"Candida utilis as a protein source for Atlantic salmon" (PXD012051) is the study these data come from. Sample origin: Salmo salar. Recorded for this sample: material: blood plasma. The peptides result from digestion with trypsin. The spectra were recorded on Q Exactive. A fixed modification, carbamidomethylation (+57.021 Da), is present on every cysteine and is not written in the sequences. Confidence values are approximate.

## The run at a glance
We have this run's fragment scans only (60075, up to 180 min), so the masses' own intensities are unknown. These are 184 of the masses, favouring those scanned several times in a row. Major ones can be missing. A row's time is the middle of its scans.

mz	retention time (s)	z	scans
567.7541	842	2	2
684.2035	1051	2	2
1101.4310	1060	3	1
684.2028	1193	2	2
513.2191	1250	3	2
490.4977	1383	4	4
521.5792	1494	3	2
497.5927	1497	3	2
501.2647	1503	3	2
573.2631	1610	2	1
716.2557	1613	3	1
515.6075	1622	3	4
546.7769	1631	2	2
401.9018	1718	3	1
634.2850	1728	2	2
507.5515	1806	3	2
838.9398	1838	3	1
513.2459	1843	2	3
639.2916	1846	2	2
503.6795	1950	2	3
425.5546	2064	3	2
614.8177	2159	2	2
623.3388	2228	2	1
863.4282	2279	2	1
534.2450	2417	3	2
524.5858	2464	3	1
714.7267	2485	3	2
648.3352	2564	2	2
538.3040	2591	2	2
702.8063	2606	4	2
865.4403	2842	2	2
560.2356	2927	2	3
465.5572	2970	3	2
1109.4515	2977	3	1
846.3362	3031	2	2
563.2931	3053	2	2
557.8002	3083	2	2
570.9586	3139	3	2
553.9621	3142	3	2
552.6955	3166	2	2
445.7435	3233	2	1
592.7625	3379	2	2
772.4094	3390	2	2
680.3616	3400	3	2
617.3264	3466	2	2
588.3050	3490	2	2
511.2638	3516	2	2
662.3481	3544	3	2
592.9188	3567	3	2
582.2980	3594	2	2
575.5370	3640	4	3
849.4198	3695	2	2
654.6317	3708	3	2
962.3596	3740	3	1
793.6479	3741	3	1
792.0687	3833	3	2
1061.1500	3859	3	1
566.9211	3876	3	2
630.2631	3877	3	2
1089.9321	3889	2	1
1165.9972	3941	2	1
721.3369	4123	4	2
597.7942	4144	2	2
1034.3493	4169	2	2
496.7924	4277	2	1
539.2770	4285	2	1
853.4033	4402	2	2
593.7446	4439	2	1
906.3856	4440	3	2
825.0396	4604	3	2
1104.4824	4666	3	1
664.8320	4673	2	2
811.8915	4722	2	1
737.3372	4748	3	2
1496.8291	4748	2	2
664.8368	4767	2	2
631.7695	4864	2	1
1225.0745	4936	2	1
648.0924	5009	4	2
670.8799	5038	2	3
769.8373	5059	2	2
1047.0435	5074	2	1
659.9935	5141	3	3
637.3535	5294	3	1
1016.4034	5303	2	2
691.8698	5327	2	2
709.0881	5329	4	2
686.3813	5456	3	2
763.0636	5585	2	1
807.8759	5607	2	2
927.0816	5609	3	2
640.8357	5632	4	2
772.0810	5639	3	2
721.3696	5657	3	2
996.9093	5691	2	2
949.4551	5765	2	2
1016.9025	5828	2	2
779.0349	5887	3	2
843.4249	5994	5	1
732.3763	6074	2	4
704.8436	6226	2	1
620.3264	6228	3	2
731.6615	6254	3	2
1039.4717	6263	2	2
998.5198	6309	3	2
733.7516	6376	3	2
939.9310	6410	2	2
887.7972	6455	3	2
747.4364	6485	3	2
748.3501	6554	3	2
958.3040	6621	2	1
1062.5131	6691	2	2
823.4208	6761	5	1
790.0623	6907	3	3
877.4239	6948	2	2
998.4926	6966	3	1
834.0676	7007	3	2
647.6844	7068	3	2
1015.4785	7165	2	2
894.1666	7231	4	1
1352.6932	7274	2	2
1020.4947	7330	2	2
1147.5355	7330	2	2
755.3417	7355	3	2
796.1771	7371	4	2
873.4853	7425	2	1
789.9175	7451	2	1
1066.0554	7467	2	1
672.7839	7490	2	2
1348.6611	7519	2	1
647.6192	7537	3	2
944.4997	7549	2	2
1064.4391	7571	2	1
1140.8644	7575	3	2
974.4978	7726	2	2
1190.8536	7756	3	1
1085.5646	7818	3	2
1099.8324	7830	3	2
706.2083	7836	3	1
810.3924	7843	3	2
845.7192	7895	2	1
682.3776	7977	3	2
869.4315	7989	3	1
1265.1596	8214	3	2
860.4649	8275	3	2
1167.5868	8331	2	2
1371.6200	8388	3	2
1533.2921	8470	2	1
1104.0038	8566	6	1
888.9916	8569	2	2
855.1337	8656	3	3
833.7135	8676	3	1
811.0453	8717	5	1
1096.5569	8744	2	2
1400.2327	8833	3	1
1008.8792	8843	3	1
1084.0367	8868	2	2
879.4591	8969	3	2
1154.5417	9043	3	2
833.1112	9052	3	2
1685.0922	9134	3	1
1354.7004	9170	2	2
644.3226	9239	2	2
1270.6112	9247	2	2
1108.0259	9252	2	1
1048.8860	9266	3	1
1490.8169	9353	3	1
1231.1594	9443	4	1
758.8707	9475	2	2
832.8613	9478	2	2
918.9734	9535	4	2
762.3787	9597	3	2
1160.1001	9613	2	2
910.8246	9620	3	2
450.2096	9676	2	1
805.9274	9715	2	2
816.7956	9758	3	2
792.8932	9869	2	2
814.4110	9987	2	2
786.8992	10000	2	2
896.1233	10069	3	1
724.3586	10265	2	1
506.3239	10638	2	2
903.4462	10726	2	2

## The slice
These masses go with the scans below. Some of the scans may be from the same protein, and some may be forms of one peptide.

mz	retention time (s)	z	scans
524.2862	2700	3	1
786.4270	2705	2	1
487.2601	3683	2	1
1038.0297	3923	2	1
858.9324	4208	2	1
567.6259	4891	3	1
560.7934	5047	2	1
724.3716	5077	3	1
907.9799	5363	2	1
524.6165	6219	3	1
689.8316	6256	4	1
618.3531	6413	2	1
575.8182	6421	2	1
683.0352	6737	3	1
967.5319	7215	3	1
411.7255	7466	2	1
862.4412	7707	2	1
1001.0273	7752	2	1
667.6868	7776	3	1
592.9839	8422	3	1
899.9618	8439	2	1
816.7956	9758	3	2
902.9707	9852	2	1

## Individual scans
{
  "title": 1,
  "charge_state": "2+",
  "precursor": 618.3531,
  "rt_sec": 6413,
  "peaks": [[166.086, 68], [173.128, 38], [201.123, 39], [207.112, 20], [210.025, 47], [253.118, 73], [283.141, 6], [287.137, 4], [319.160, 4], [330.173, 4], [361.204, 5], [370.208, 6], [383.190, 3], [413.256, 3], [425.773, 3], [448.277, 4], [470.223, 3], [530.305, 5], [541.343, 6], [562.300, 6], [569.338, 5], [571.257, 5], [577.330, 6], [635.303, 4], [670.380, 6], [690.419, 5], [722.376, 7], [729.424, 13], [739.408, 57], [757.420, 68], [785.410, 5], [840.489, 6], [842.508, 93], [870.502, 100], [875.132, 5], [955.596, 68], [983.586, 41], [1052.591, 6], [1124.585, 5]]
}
ID: IREGITSILSF (99%)
Assignments:
y1: 166.086
internal SI-CO: 173.128
internal SI: 201.123
y2: 253.118
b7-H2O++: 370.208
a5: 541.343
b5: 569.338
b6: 670.380
a7: 729.424
b7-H2O: 739.408
b7: 757.420
a8: 842.508
b8: 870.502
a9: 955.596
b9: 983.586

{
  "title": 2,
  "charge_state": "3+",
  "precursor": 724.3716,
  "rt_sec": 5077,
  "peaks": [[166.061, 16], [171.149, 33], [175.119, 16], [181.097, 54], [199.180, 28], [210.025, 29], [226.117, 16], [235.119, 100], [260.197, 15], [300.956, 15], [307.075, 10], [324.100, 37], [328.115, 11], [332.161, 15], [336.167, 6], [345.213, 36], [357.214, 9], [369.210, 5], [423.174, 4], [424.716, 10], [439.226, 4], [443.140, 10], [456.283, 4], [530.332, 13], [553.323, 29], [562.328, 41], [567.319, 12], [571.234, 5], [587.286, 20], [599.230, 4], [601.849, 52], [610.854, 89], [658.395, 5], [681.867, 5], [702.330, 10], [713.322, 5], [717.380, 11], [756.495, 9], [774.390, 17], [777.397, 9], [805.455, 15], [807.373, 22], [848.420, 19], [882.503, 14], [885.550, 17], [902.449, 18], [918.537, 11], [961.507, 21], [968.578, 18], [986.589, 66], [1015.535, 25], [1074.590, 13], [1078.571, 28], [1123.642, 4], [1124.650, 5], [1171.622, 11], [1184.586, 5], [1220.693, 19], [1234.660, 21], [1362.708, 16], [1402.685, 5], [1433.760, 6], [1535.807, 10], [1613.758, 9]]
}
ID: YCVTLTAGAGVCLFQGKPTK (99%)
Assignments:
b2: 324.100
y3: 345.213
b3: 423.174
y4-NH3: 456.283
y5: 530.332
y6: 658.395
y13++: 681.867
y14++: 717.380
y7: 805.455
y8: 918.537
y9: 1078.571
y11: 1234.660
y13: 1362.708
y14: 1433.760

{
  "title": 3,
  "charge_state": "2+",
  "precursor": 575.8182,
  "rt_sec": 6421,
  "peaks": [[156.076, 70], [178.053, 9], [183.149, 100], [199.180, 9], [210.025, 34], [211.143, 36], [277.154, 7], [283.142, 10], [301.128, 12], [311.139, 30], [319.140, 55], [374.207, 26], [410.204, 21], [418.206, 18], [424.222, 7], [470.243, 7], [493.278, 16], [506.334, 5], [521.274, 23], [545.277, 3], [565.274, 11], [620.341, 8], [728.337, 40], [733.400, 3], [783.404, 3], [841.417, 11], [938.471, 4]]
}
ID: VLPIYFVYH (99%)
Assignments:
y1: 156.076
y4++: 283.142
y2-H2O: 301.128
y2: 319.140
internal PIY: 374.207
internal YFV: 410.204
y3: 418.206
internal IYF: 424.222
internal PIYF: 521.274
y4: 565.274
internal PIYFV: 620.341
y5: 728.337
internal PIYFVY: 783.404
y6: 841.417
y7: 938.471

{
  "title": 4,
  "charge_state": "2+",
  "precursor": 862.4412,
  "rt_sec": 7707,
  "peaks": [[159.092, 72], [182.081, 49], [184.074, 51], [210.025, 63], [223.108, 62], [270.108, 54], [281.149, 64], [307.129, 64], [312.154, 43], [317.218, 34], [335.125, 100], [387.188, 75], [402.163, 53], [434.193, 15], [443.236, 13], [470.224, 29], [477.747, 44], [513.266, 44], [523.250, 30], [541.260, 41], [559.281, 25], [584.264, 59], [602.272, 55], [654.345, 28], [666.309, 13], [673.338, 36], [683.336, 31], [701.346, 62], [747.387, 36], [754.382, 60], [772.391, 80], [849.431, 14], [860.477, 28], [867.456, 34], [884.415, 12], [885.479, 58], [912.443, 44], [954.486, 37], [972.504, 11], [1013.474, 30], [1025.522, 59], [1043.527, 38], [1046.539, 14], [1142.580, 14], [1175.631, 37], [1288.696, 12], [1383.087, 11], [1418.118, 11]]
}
ID: TGQDSLVALSAIDTAVY (99%)
Assignments:
y1: 182.081
b3-NH3: 270.108
y2: 281.149
internal SAID: 387.188
b4: 402.163
b6-H2O: 584.264
b6: 602.272
b7-H2O: 683.336
b7: 701.346
b8-H2O: 754.382
b8: 772.391
b9-H2O: 867.456
b9: 885.479
b10-H2O: 954.486
b10: 972.504
b11-H2O: 1025.522
b11: 1043.527

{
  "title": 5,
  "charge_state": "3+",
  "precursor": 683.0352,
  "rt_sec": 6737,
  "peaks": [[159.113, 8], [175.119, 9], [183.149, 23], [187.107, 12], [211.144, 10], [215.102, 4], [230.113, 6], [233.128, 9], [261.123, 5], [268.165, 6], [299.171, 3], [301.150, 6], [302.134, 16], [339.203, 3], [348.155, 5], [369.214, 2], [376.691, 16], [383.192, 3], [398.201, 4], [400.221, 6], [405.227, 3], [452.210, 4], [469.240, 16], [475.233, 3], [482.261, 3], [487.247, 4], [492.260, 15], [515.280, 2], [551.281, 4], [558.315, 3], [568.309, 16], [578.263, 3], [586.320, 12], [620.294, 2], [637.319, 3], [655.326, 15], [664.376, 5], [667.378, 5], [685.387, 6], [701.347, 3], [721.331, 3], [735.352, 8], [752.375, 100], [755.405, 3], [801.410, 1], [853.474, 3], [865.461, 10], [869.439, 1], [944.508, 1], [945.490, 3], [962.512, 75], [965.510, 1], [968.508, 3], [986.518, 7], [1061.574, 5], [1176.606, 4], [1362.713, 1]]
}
ID: VSVTQAVSVDVPLPYSMVR (99%)
Assignments:
a2: 159.113
y1: 175.119
internal PL-CO: 183.149
b2: 187.107
internal PL: 211.144
internal VD: 215.102
internal TQ: 230.113
internal PY-CO: 233.128
internal PY: 261.123
b3-H2O: 268.165
internal QAV: 299.171
internal TQA: 301.150
internal SVD: 302.134
internal PYS: 348.155
b4-H2O: 369.214
y6++: 376.691
internal VTQA: 400.221
y3: 405.227
y4-NH3: 475.233
y4: 492.260
b5: 515.280
b6-H2O: 568.309
internal PYSMV: 578.263
b6: 586.320
y5: 655.326
b7-H2O: 667.378
b7: 685.387
y6-NH3: 735.352
y6: 752.375
b9-H2O: 853.474
y7: 865.461
y8-H2O: 944.508
y8-NH3: 945.490
y8: 962.512
y18-H2O++: 965.510
b10-H2O: 968.508
b10: 986.518
y9: 1061.574
y10: 1176.606
y12: 1362.713

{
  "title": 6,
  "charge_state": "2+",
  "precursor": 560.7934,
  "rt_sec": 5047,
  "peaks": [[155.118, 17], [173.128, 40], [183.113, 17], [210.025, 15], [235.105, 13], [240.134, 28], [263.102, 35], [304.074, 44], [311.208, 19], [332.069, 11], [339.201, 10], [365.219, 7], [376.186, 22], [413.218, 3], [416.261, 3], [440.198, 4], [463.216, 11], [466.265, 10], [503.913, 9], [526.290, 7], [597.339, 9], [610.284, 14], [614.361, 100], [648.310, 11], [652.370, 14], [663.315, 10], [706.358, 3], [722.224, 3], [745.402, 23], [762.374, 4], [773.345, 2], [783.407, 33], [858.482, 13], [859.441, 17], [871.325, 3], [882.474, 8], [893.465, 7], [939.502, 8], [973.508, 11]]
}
ID: FDLMPTQIR (99%)
Assignments:
a2: 235.105
b2: 263.102
b3: 376.186
y3: 416.261
y5-NH3: 597.339
y5: 614.361
y6: 745.402
y7: 858.482
y8: 973.508

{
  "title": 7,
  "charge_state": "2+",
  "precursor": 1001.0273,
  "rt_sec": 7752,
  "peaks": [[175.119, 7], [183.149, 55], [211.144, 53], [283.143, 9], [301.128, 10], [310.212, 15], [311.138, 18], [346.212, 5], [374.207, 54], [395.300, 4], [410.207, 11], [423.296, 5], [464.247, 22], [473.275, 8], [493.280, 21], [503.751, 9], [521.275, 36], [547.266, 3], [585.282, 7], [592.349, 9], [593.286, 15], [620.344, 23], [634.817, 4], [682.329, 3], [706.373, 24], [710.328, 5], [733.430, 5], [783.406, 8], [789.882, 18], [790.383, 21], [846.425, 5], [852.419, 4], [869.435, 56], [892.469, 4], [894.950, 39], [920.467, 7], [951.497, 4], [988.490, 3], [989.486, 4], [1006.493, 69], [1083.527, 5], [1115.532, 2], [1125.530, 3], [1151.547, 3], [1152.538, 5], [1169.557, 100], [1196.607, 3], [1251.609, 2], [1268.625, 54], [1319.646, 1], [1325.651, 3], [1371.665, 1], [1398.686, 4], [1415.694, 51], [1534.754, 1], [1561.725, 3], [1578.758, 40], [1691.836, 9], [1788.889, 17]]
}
Relative to scan 3, the neutral mass is about 850.42 Da heavier. Moved by the same mass: that scan's y1 to 1006.493 (y8 here), y2 to 1169.557 (y9 here), y3 to 1268.625 (y10 here), y4 to 1415.694 (y11 here), y5 to 1578.758 (y12 here).
ID: VLPIYFVYHYLETTSR (99%)
Assignments:
y1: 175.119
internal LP-CO: 183.149
internal LP: 211.144
internal YF-CO: 283.143
internal YH: 301.128
b3: 310.212
internal YF: 311.138
internal PIY: 374.207
a4: 395.300
internal YFV: 410.207
b4: 423.296
y4: 464.247
y8++: 503.751
internal PIYF: 521.275
internal FVYH: 547.266
y9++: 585.282
y5: 593.286
internal PIYFV: 620.344
y10++: 634.817
y6: 706.373
b6: 733.430
internal PIYFVY: 783.406
y12++: 789.882
y12++ isotope: 790.383
y13++: 846.425
y7: 869.435
y14++: 894.950
y15++: 951.497
y8-H2O: 988.490
y8: 1006.493
y9-H2O: 1151.547
y9-NH3: 1152.538
y9: 1169.557
y10-NH3: 1251.609
y10: 1268.625
y11: 1415.694
y12-NH3: 1561.725
y12: 1578.758
y13: 1691.836
y14: 1788.889

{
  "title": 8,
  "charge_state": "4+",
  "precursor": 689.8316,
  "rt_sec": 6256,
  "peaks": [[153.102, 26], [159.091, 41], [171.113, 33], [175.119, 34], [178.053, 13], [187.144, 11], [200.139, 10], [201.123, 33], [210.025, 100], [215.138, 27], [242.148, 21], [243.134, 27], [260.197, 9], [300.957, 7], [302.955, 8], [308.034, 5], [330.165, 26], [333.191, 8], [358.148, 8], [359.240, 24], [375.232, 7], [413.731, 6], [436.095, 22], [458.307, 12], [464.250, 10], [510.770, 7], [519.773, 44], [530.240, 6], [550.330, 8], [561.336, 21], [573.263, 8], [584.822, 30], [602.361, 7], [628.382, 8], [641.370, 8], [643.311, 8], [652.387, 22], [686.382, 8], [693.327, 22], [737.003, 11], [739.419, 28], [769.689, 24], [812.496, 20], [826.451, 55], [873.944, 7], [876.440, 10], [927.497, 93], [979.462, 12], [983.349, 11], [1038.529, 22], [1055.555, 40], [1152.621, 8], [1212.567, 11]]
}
ID: AVFTECCDYSLELLQTSSGHVLAR (99%)
Assignments:
b2-H2O: 153.102
b2: 171.113
y1: 175.119
internal SL: 201.123
internal LE-CO: 215.138
internal LQ: 242.148
internal LE: 243.134
internal SLE: 330.165
y3: 359.240
y8++: 413.731
internal CCD: 436.095
y4: 458.307
y9++: 464.250
y10-NH3++: 519.773
y11++: 584.822
y12++: 641.370
y6: 652.387
y7: 739.419
y8: 826.451
y9: 927.497
b8: 983.349
y10-NH3: 1038.529
y10: 1055.555

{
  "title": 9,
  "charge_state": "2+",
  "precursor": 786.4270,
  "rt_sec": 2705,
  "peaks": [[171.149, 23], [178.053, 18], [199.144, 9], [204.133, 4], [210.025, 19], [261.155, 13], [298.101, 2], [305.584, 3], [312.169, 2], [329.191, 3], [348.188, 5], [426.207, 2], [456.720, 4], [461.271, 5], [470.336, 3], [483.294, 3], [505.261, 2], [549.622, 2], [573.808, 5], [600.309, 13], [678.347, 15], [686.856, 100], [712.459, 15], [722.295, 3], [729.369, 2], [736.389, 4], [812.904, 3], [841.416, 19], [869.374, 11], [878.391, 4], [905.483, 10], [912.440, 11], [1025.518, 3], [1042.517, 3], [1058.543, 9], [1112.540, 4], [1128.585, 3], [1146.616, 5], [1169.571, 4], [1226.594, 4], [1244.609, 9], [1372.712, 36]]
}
ID: VVPEGIRTEELSGGK as its M+1 isotope (99%)
Assignments:
a2: 171.149
b2: 199.144
y2: 204.133
y3: 261.155
y4: 348.188
y5: 461.271
y11++: 573.808
y13-NH3++: 678.347
y13++: 686.856
y14++: 736.389
y11: 1146.616
y13: 1372.712

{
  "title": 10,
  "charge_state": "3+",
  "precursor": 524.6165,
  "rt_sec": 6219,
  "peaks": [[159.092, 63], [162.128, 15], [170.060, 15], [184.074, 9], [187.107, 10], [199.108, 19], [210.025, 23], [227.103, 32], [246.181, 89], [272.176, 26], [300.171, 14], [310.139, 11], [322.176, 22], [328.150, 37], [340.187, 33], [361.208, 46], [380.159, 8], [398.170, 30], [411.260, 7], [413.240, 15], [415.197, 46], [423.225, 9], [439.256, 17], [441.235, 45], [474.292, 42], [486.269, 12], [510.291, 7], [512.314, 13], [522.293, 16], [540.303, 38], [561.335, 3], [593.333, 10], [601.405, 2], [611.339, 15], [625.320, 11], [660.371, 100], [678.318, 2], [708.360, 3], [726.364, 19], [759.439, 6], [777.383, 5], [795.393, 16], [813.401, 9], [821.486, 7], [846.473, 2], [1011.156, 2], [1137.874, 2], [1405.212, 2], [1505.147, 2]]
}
ID: TPELVADSVWIDVK (99%)
Assignments:
imm. W: 159.092
internal SV: 187.107
b2: 199.108
internal PE: 227.103
y2: 246.181
internal WI-CO: 272.176
internal WI: 300.171
b3-H2O: 310.139
y5-NH3++: 322.176
b3: 328.150
internal PEL: 340.187
y3: 361.208
a4: 413.240
internal WID: 415.197
b4-H2O: 423.225
internal PELV: 439.256
b4: 441.235
y4: 474.292
internal SVWI: 486.269
internal PELVA: 510.291
b5-H2O: 522.293
b5: 540.303
b6-H2O: 593.333
b6: 611.339
internal PELVAD: 625.320
y5: 660.371
b7-H2O: 708.360
b7: 726.364
y6: 759.439
b8-H2O: 795.393
b8: 813.401
y7: 846.473

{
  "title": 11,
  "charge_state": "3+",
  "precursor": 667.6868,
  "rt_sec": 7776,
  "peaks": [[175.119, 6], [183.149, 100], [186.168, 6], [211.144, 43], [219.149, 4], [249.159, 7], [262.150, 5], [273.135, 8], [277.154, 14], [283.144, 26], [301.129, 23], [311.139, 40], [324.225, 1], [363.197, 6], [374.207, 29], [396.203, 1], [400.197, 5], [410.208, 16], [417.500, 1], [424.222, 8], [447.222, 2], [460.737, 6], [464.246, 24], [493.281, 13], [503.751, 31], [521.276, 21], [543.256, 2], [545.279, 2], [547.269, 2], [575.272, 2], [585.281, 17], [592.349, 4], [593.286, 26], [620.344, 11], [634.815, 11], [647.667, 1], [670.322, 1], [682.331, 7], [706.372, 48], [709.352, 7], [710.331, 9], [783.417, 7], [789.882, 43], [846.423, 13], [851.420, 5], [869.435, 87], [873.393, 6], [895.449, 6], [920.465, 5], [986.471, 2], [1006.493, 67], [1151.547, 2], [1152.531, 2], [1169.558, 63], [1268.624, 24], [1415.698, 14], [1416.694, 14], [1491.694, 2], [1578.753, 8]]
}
Same neutral mass as scan 7, at another charge and at about the same time. Shared peaks include that scan's y9, y9++, y10, y10++, y11, y12, y12++ and y13++.
ID: VLPIYFVYHYLETTSR (99%)
Assignments:
y1: 175.119
internal LP-CO: 183.149
internal LP: 211.144
internal IY-CO: 249.159
y2: 262.150
internal YH-CO: 273.135
internal IY: 277.154
internal YF-CO: 283.144
internal YH: 301.129
internal YF: 311.139
internal LPI: 324.225
y3: 363.197
internal PIY: 374.207
internal VYH: 400.197
internal YFV: 410.208
internal IYF: 424.222
y4-NH3: 447.222
y4: 464.246
y8++: 503.751
internal PIYF: 521.276
internal HYLE: 543.256
internal FVYH: 547.269
y5-H2O: 575.272
y9++: 585.281
y5: 593.286
internal PIYFV: 620.344
y10++: 634.815
y6: 706.372
y12++: 789.882
y13++: 846.423
y7-H2O: 851.420
y7: 869.435
y8: 1006.493
y9-H2O: 1151.547
y9-NH3: 1152.531
y9: 1169.558
y10: 1268.624
y11: 1415.698
y11 isotope: 1416.694
y12: 1578.753

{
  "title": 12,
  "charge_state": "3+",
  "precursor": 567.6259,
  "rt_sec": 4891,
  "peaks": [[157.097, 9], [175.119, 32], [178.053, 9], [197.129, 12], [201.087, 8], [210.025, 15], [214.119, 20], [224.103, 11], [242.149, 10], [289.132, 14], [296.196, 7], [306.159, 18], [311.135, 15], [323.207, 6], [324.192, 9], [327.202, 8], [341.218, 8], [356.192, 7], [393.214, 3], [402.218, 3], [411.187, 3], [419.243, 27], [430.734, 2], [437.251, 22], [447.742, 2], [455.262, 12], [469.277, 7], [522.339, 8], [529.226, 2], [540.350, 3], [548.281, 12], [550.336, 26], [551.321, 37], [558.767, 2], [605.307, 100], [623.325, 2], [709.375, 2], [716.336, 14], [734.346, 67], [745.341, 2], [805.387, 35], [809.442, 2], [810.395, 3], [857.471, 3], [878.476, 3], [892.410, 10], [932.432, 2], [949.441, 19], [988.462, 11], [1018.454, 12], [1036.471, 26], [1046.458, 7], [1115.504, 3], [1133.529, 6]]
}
ID: QLVNLPSGSAEGEIMR (99%)
Assignments:
y1: 175.119
internal AE: 201.087
internal VN: 214.119
b2: 242.149
y2-NH3: 289.132
y2: 306.159
b3-H2O: 323.207
b3-NH3: 324.192
internal LVN: 327.202
b3: 341.218
y3-NH3: 402.218
y3: 419.243
b4-H2O: 437.251
b4: 455.262
internal PSGSAE: 529.226
y4: 548.281
b5-H2O: 550.336
b5-NH3: 551.321
y5: 605.307
y6-H2O: 716.336
y6: 734.346
y7: 805.387
b9-H2O: 878.476
y8: 892.410
y9: 949.441
y10-H2O: 1018.454
y10: 1036.471
y11-H2O: 1115.504
y11: 1133.529

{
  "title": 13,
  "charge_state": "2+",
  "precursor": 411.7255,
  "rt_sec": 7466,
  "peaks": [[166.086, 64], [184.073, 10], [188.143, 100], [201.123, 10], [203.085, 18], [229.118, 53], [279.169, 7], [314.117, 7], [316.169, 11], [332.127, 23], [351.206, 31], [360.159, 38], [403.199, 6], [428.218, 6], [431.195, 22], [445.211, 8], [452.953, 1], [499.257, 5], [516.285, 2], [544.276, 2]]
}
ID: VEMAILF (98%)
Assignments:
y1: 166.086
a2: 201.123
internal MA: 203.085
b2: 229.118
y2: 279.169
internal EMA-H2O: 314.117
internal MAI: 316.169
internal EMA: 332.127
b3: 360.159
a4: 403.199
b4: 431.195
internal EMAI: 445.211
a5: 516.285
b5: 544.276

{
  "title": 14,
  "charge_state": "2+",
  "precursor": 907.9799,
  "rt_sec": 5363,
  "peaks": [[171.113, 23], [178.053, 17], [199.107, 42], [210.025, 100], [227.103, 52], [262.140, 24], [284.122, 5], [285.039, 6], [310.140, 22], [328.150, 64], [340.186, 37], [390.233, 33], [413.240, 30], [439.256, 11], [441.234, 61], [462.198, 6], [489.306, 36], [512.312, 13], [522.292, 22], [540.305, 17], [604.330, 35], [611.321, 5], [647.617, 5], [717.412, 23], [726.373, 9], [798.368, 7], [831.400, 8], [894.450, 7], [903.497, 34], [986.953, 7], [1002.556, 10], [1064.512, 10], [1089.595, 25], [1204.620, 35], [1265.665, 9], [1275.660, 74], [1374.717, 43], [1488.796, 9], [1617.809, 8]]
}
Compared with scan 10, this peptide measures about 243.12 Da heavier. The peaks in common include scan 10's b2, b3, b4, b5 and b7. Moved by the same mass: that scan's y2 to 489.306 (y4 here), y3 to 604.330 (y5 here), y4 to 717.412 (y6 here), y5 to 903.497 (y7 here), y6 to 1002.556 (y8 here).
ID: TPELVADSVWIDVKDK (99%)
Assignments:
a2: 171.113
b2: 199.107
internal PE: 227.103
y2: 262.140
b3-H2O: 310.140
b3: 328.150
internal PEL: 340.186
y3: 390.233
a4: 413.240
internal PELV: 439.256
b4: 441.234
y4: 489.306
b5-H2O: 522.292
b5: 540.305
y5: 604.330
y6: 717.412
b7: 726.373
b9-H2O: 894.450
y7: 903.497
y8: 1002.556
y9: 1089.595
y10: 1204.620
y11: 1275.660
y12: 1374.717

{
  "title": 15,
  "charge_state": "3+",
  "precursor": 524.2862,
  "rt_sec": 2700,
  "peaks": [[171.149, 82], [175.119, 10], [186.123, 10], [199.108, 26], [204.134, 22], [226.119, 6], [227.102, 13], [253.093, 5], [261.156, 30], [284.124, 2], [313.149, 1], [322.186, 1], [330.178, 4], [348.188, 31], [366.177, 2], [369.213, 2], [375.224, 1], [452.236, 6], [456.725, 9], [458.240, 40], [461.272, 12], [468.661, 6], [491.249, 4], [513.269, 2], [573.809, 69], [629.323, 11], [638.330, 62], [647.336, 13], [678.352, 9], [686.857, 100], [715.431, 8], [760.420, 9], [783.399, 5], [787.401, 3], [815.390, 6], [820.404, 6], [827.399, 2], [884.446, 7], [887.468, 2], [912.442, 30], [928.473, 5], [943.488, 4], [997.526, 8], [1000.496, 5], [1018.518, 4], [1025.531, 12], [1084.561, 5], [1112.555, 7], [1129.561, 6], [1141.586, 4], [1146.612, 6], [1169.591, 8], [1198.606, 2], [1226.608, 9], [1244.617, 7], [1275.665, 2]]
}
ID: VVPEGIRTEELSGGK (99%)
Assignments:
a2: 171.149
y2-H2O: 186.123
internal PE-CO: 199.108
y2: 204.134
internal PE: 227.102
y3: 261.156
internal PEG: 284.124
y4-H2O: 330.178
y4: 348.188
y13+++: 458.240
y5: 461.272
y11++: 573.809
y12-H2O++: 629.323
y12++: 638.330
b12-NH3++: 647.336
y13++: 686.857
y8: 820.404
y11: 1146.612
y12: 1275.665

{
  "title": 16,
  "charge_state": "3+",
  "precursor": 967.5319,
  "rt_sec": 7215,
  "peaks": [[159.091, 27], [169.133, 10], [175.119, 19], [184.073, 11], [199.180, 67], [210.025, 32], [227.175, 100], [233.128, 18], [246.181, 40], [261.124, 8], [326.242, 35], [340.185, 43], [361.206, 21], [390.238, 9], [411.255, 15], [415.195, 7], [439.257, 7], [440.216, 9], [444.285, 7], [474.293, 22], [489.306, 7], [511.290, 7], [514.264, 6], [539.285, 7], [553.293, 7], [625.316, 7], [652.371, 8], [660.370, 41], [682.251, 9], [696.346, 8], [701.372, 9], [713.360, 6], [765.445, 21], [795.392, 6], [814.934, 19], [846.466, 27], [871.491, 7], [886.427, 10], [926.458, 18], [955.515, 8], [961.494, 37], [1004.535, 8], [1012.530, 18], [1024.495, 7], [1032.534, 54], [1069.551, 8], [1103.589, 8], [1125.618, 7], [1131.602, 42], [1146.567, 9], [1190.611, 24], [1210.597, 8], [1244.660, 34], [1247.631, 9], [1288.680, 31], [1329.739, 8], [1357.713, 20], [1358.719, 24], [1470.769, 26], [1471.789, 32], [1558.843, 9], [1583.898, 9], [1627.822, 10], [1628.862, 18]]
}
Against scan 10, this peptide measures about 1328.75 Da heavier. The peaks in common include that scan's y2, y3, y4, y5 and y7.
ID: LLVYYILHGEKTPELVADSVWIDVK (99%)
Assignments:
imm. W: 159.091
a2: 199.180
b2: 227.175
y2: 246.181
b3: 326.242
internal PEL: 340.185
y3: 361.206
internal YIL: 390.238
internal WID: 415.195
internal PELV: 439.257
internal YYI: 440.216
y4: 474.293
b4: 489.306
internal VWID: 514.264
internal LVYY: 539.285
internal PELVAD: 625.316
b5: 652.371
y5: 660.370
b6: 765.445
y7: 846.466
y8: 961.494
y9: 1032.534
y10: 1131.602
b11: 1329.739
y13: 1470.769

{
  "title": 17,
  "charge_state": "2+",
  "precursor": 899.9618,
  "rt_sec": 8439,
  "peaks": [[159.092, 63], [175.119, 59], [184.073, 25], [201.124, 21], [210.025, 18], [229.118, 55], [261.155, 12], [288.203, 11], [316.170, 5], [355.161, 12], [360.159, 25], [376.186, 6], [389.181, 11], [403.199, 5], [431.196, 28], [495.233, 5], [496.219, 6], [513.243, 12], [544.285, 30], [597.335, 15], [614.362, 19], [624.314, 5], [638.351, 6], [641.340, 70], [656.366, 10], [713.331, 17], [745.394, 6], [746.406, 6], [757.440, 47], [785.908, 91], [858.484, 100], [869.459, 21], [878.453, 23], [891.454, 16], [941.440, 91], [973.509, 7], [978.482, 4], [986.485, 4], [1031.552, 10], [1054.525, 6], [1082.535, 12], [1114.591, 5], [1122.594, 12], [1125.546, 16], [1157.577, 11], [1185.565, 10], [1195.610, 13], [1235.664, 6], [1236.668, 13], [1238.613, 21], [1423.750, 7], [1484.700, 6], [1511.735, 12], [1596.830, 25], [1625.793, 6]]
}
Relative to scan 6, this peptide measures about 678.34 Da heavier. Shared peaks include scan 6's y5 and y7. Moved by the same mass: that scan's b2 to 941.440 (b8 here), b3 to 1054.525 (b9 here).
ID: VEMAILFDLMPTQIR plus a sodium ion in place of a proton (+21.982 Da), site not determined (90%)
Assignments:
y1: 175.119
a2: 201.124
b2: 229.118
y2: 288.203
internal MAI: 316.170
b3: 360.159
a4: 403.199
b4: 431.196
b5: 544.285
y5-NH3: 597.335
y5: 614.362
y13++: 785.908
y7: 858.484
precursor-NH3++: 891.454
b8: 941.440
b9: 1054.525
y9-NH3: 1125.546
a10: 1157.577
b10: 1185.565
y10-NH3: 1238.613
b13: 1511.735

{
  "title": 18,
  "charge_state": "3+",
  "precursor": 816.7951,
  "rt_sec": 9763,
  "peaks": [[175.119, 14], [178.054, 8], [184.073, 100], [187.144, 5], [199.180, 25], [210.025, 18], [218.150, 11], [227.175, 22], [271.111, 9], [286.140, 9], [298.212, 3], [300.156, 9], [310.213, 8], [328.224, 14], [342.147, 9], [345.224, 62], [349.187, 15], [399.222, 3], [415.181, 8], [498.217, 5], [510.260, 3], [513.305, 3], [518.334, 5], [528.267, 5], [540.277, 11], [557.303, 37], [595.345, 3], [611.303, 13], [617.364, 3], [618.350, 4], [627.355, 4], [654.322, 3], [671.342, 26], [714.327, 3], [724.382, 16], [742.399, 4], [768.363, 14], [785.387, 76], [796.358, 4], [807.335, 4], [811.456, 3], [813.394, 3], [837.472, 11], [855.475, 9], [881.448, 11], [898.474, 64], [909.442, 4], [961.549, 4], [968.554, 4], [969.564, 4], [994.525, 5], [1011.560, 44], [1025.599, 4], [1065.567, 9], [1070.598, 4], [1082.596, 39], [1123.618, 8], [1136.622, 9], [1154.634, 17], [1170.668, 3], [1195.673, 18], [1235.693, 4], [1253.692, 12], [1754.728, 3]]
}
ID: LLTIN(deam)GEILGEVLAILNNPDGLR (95%)
Assignments:
y1: 175.119
a2: 199.180
b2: 227.175
internal IN(deam)G: 286.140
internal LAI: 298.212
internal GEI: 300.156
b3-H2O: 310.213
b3: 328.224
y3: 345.224
internal LGEV: 399.222
internal IN(deam)GE: 415.181
y5-NH3: 540.277
y5: 557.303
b6-H2O: 595.345
y6-NH3: 654.322
y6: 671.342
b7-H2O: 724.382
b7: 742.399
y7-NH3: 768.363
y7: 785.387
b8-H2O: 837.472
b8: 855.475
y8-NH3: 881.448
y8: 898.474
b9: 968.554
b9 isotope: 969.564
y9-NH3: 994.525
y9: 1011.560
b10: 1025.599
y10-NH3: 1065.567
y10: 1082.596
b11-H2O: 1136.622
b11: 1154.634
y11: 1195.673
b12-H2O: 1235.693
b12: 1253.692

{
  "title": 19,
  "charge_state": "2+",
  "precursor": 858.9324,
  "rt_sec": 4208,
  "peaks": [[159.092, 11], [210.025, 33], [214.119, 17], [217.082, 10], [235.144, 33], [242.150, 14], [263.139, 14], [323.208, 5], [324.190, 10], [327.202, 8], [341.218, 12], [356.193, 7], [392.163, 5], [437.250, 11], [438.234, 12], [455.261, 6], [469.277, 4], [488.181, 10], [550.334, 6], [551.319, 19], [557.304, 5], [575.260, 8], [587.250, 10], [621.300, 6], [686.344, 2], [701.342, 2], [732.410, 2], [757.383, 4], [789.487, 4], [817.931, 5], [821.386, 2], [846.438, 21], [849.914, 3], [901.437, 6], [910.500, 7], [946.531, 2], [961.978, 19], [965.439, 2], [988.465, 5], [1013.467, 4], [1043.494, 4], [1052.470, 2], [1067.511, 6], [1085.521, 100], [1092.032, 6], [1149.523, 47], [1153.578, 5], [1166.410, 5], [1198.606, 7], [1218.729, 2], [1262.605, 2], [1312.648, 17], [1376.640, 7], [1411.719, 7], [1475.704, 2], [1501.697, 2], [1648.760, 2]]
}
Relative to scan 12, the neutral mass is about 15.99 Da heavier. Recurring here: scan 12's b2, b3 and b4. Shifted by that mass: scan 12's y5 to 621.300, y7 to 821.386, y9 to 965.439, y10 to 1052.470, y11 to 1149.523.
ID: QLVNLPSGSAEGEIM(ox)R (99%)
Assignments:
b2: 242.150
b3-H2O: 323.208
b3-NH3: 324.190
internal LVN: 327.202
b3: 341.218
b4-H2O: 437.250
b4-NH3: 438.234
b4: 455.261
b5-H2O: 550.334
b5-NH3: 551.319
y5-CH4SO: 557.304
y11++: 575.260
y5: 621.300
y6-CH4SO: 686.344
y7-CH4SO: 757.383
y7: 821.386
precursor-H2O++: 849.914
y9-CH4SO: 901.437
y9: 965.439
y10-CH4SO: 988.465
y10: 1052.470
y11-CH4SO: 1085.521
y11: 1149.523
b12: 1153.578
y12-CH4SO: 1198.606
y12: 1262.605
y13-CH4SO: 1312.648
y13: 1376.640
y14-CH4SO: 1411.719
y14: 1475.704

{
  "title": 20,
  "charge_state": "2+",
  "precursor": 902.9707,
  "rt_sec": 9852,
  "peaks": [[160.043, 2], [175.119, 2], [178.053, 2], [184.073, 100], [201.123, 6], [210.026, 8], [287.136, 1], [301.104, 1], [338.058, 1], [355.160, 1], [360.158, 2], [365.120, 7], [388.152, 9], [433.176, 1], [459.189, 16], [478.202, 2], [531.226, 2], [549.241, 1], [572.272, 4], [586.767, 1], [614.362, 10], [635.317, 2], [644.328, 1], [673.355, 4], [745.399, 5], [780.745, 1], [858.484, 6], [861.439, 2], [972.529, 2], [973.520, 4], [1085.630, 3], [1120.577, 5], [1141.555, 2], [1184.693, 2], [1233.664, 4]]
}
Against scan 17, the neutral mass is about 6.02 Da heavier. Shared peaks include scan 17's y1, y5 and y7.
ID: (fo)-VEMAILFDLMPTQIR (90%)
Assignments:
y1: 175.119
a3: 360.158
b3: 388.152
b4: 459.189
b5: 572.272
y5: 614.362
y6: 745.399
y7: 858.484
y8: 973.520
y9: 1120.577
y10: 1233.664

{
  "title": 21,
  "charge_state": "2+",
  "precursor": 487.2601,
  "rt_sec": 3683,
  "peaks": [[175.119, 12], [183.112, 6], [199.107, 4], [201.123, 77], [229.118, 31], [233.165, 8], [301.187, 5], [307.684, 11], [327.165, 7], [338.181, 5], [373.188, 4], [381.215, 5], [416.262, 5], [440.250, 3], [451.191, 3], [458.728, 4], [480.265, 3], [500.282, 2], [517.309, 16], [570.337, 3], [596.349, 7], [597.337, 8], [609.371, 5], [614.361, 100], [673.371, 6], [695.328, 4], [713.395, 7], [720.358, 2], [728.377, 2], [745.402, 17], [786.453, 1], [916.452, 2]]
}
Compared with scan 6, this peptide measures about 147.07 Da lighter. Shared peaks include scan 6's y3, y5 and y6. Moved by the same mass: scan 6's b3 to 229.118 (b2 here).
ID: DLMPTQIR (99%)
Assignments:
y1: 175.119
internal PT: 199.107
a2: 201.123
b2: 229.118
y5++: 307.684
internal PTQ: 327.165
y3: 416.262
internal PTQI: 440.250
y4-NH3: 500.282
y4: 517.309
y5-H2O: 596.349
y5-NH3: 597.337
y5: 614.361
y6-NH3: 728.377
y6: 745.402

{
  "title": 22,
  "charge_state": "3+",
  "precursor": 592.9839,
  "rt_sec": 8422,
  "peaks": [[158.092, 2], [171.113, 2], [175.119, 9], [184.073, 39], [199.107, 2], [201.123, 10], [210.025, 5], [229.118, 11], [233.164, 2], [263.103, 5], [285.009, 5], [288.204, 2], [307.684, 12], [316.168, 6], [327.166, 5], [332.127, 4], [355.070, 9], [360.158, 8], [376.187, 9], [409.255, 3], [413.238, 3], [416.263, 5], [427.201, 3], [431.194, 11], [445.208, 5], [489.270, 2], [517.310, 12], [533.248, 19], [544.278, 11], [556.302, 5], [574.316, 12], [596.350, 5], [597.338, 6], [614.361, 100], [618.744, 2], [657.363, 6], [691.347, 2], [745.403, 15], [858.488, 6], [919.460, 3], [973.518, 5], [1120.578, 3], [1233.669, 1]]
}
Against scan 17, the neutral mass is about 21.98 Da lighter. Recurring here: scan 17's b2, b3, b4, b5, y1, y2, y5 and y7. Shifted by that mass: scan 17's b8 to 919.460.
ID: VEMAILFDLMPTQIR (99%)
Assignments:
y1-NH3: 158.092
internal PT-CO: 171.113
y1: 175.119
internal PT: 199.107
a2: 201.123
b2: 229.118
internal FD: 263.103
y2: 288.204
y5++: 307.684
internal MAI: 316.168
internal PTQ: 327.166
internal EMA: 332.127
b3: 360.158
internal LFD: 376.187
y3: 416.263
b4: 431.194
internal EMAI: 445.208
internal ILFD: 489.270
y4: 517.310
b5: 544.278
y5-H2O: 596.350
y5-NH3: 597.338
y5: 614.361
b6: 657.363
y6: 745.403
y7: 858.488
b8: 919.460
y8: 973.518
y9: 1120.578
y10: 1233.669

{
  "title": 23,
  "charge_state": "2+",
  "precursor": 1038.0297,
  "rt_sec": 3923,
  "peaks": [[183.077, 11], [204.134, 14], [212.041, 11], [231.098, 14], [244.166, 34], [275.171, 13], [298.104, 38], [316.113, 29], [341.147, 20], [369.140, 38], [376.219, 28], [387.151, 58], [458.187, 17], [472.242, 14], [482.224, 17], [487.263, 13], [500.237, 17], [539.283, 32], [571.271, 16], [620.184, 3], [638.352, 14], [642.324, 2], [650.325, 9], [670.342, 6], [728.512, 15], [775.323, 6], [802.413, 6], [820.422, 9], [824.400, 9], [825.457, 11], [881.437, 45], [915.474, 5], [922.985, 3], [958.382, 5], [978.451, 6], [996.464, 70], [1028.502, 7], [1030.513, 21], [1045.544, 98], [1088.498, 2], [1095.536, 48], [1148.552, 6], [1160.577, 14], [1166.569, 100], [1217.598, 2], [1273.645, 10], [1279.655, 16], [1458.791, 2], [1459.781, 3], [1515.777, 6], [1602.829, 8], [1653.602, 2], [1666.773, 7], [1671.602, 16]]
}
ID: TEELSGGKLDPQGLYGPASR (90%)
Assignments:
b2: 231.098
internal DPQ: 341.147
y5: 487.263
y6: 650.325
y8-H2O: 802.413
y8: 820.422
b9: 915.474
y18++: 922.985
y10-NH3: 1028.502
b10: 1030.513
y10: 1045.544
y11: 1160.577
y12: 1273.645
y14: 1458.791
y14 isotope: 1459.781
y15: 1515.777
y16: 1602.829

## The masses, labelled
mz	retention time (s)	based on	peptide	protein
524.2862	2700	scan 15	VVPEGIRTEELSGGK	Complement C5 isoform X1 (A0A1S3PRG9)
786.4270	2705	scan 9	VVPEGIRTEELSGGK as its M+1 isotope	Complement C5 isoform X1 (A0A1S3PRG9)
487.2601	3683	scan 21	DLMPTQIR	Complement C5 isoform X1 (A0A1S3PRG9)
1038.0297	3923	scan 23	TEELSGGKLDPQGLYGPASR	Complement C5 isoform X1 (A0A1S3PRG9)
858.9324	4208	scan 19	QLVNLPSGSAEGEIM(ox)R	Complement C5 isoform X1 (A0A1S3PRG9)
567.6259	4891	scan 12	QLVNLPSGSAEGEIMR	Complement C5 isoform X1 (A0A1S3PRG9)
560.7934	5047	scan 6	FDLMPTQIR	Complement C5 isoform X1 (A0A1S3PRG9)
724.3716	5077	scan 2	YCVTLTAGAGVCLFQGKPTK	Complement C5 isoform X1 (A0A1S3PRG9)
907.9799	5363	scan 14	TPELVADSVWIDVKDK	Complement C5 isoform X1 (A0A1S3PRG9)
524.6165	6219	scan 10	TPELVADSVWIDVK	Complement C5 isoform X1 (A0A1S3PRG9)
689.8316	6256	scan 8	AVFTECCDYSLELLQTSSGHVLAR	Complement C5 isoform X1 (A0A1S3PRG9)
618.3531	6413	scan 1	IREGITSILSF	Complement C5 isoform X1 (A0A1S3PRG9)
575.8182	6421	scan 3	VLPIYFVYH	Complement C5 isoform X1 (A0A1S3PRG9)
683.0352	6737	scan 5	VSVTQAVSVDVPLPYSMVR	Complement C5 isoform X1 (A0A1S3PRG9)
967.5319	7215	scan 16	LLVYYILHGEKTPELVADSVWIDVK	Complement C5 isoform X1 (A0A1S3PRG9)
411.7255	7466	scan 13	VEMAILF	Complement C5 isoform X1 (A0A1S3PRG9)
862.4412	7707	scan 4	TGQDSLVALSAIDTAVY	Complement C5 isoform X1 (A0A1S3PRG9)
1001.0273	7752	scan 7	VLPIYFVYHYLETTSR	Complement C5 isoform X1 (A0A1S3PRG9)
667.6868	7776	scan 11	VLPIYFVYHYLETTSR	Complement C5 isoform X1 (A0A1S3PRG9)
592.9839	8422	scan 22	VEMAILFDLMPTQIR	Complement C5 isoform X1 (A0A1S3PRG9)
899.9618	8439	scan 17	VEMAILFDLMPTQIR + a sodium ion in place of a proton (+21.982 Da) (site open)	Complement C5 isoform X1 (A0A1S3PRG9)
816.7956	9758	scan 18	LLTIN(deam)GEILGEVLAILNNPDGLR	Complement C5 isoform X1 (A0A1S3PRG9)
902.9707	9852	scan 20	(fo)-VEMAILFDLMPTQIR	Complement C5 isoform X1 (A0A1S3PRG9)

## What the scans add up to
- Scans 1, 2, 3, 4, 5, 6, 7, 8, 9, 10, 11, 12, 13, 14, 15, 16, 17, 18, 19, 20, 21, 22 and 23: 18 peptides of Complement C5 isoform X1 (c5, A0A1S3PRG9). These scans cover residues 544-570, 598-614, 735-773, 829-847, 867-886, 944-970, 991-1045 and 1064-1074 of its 1692 residues.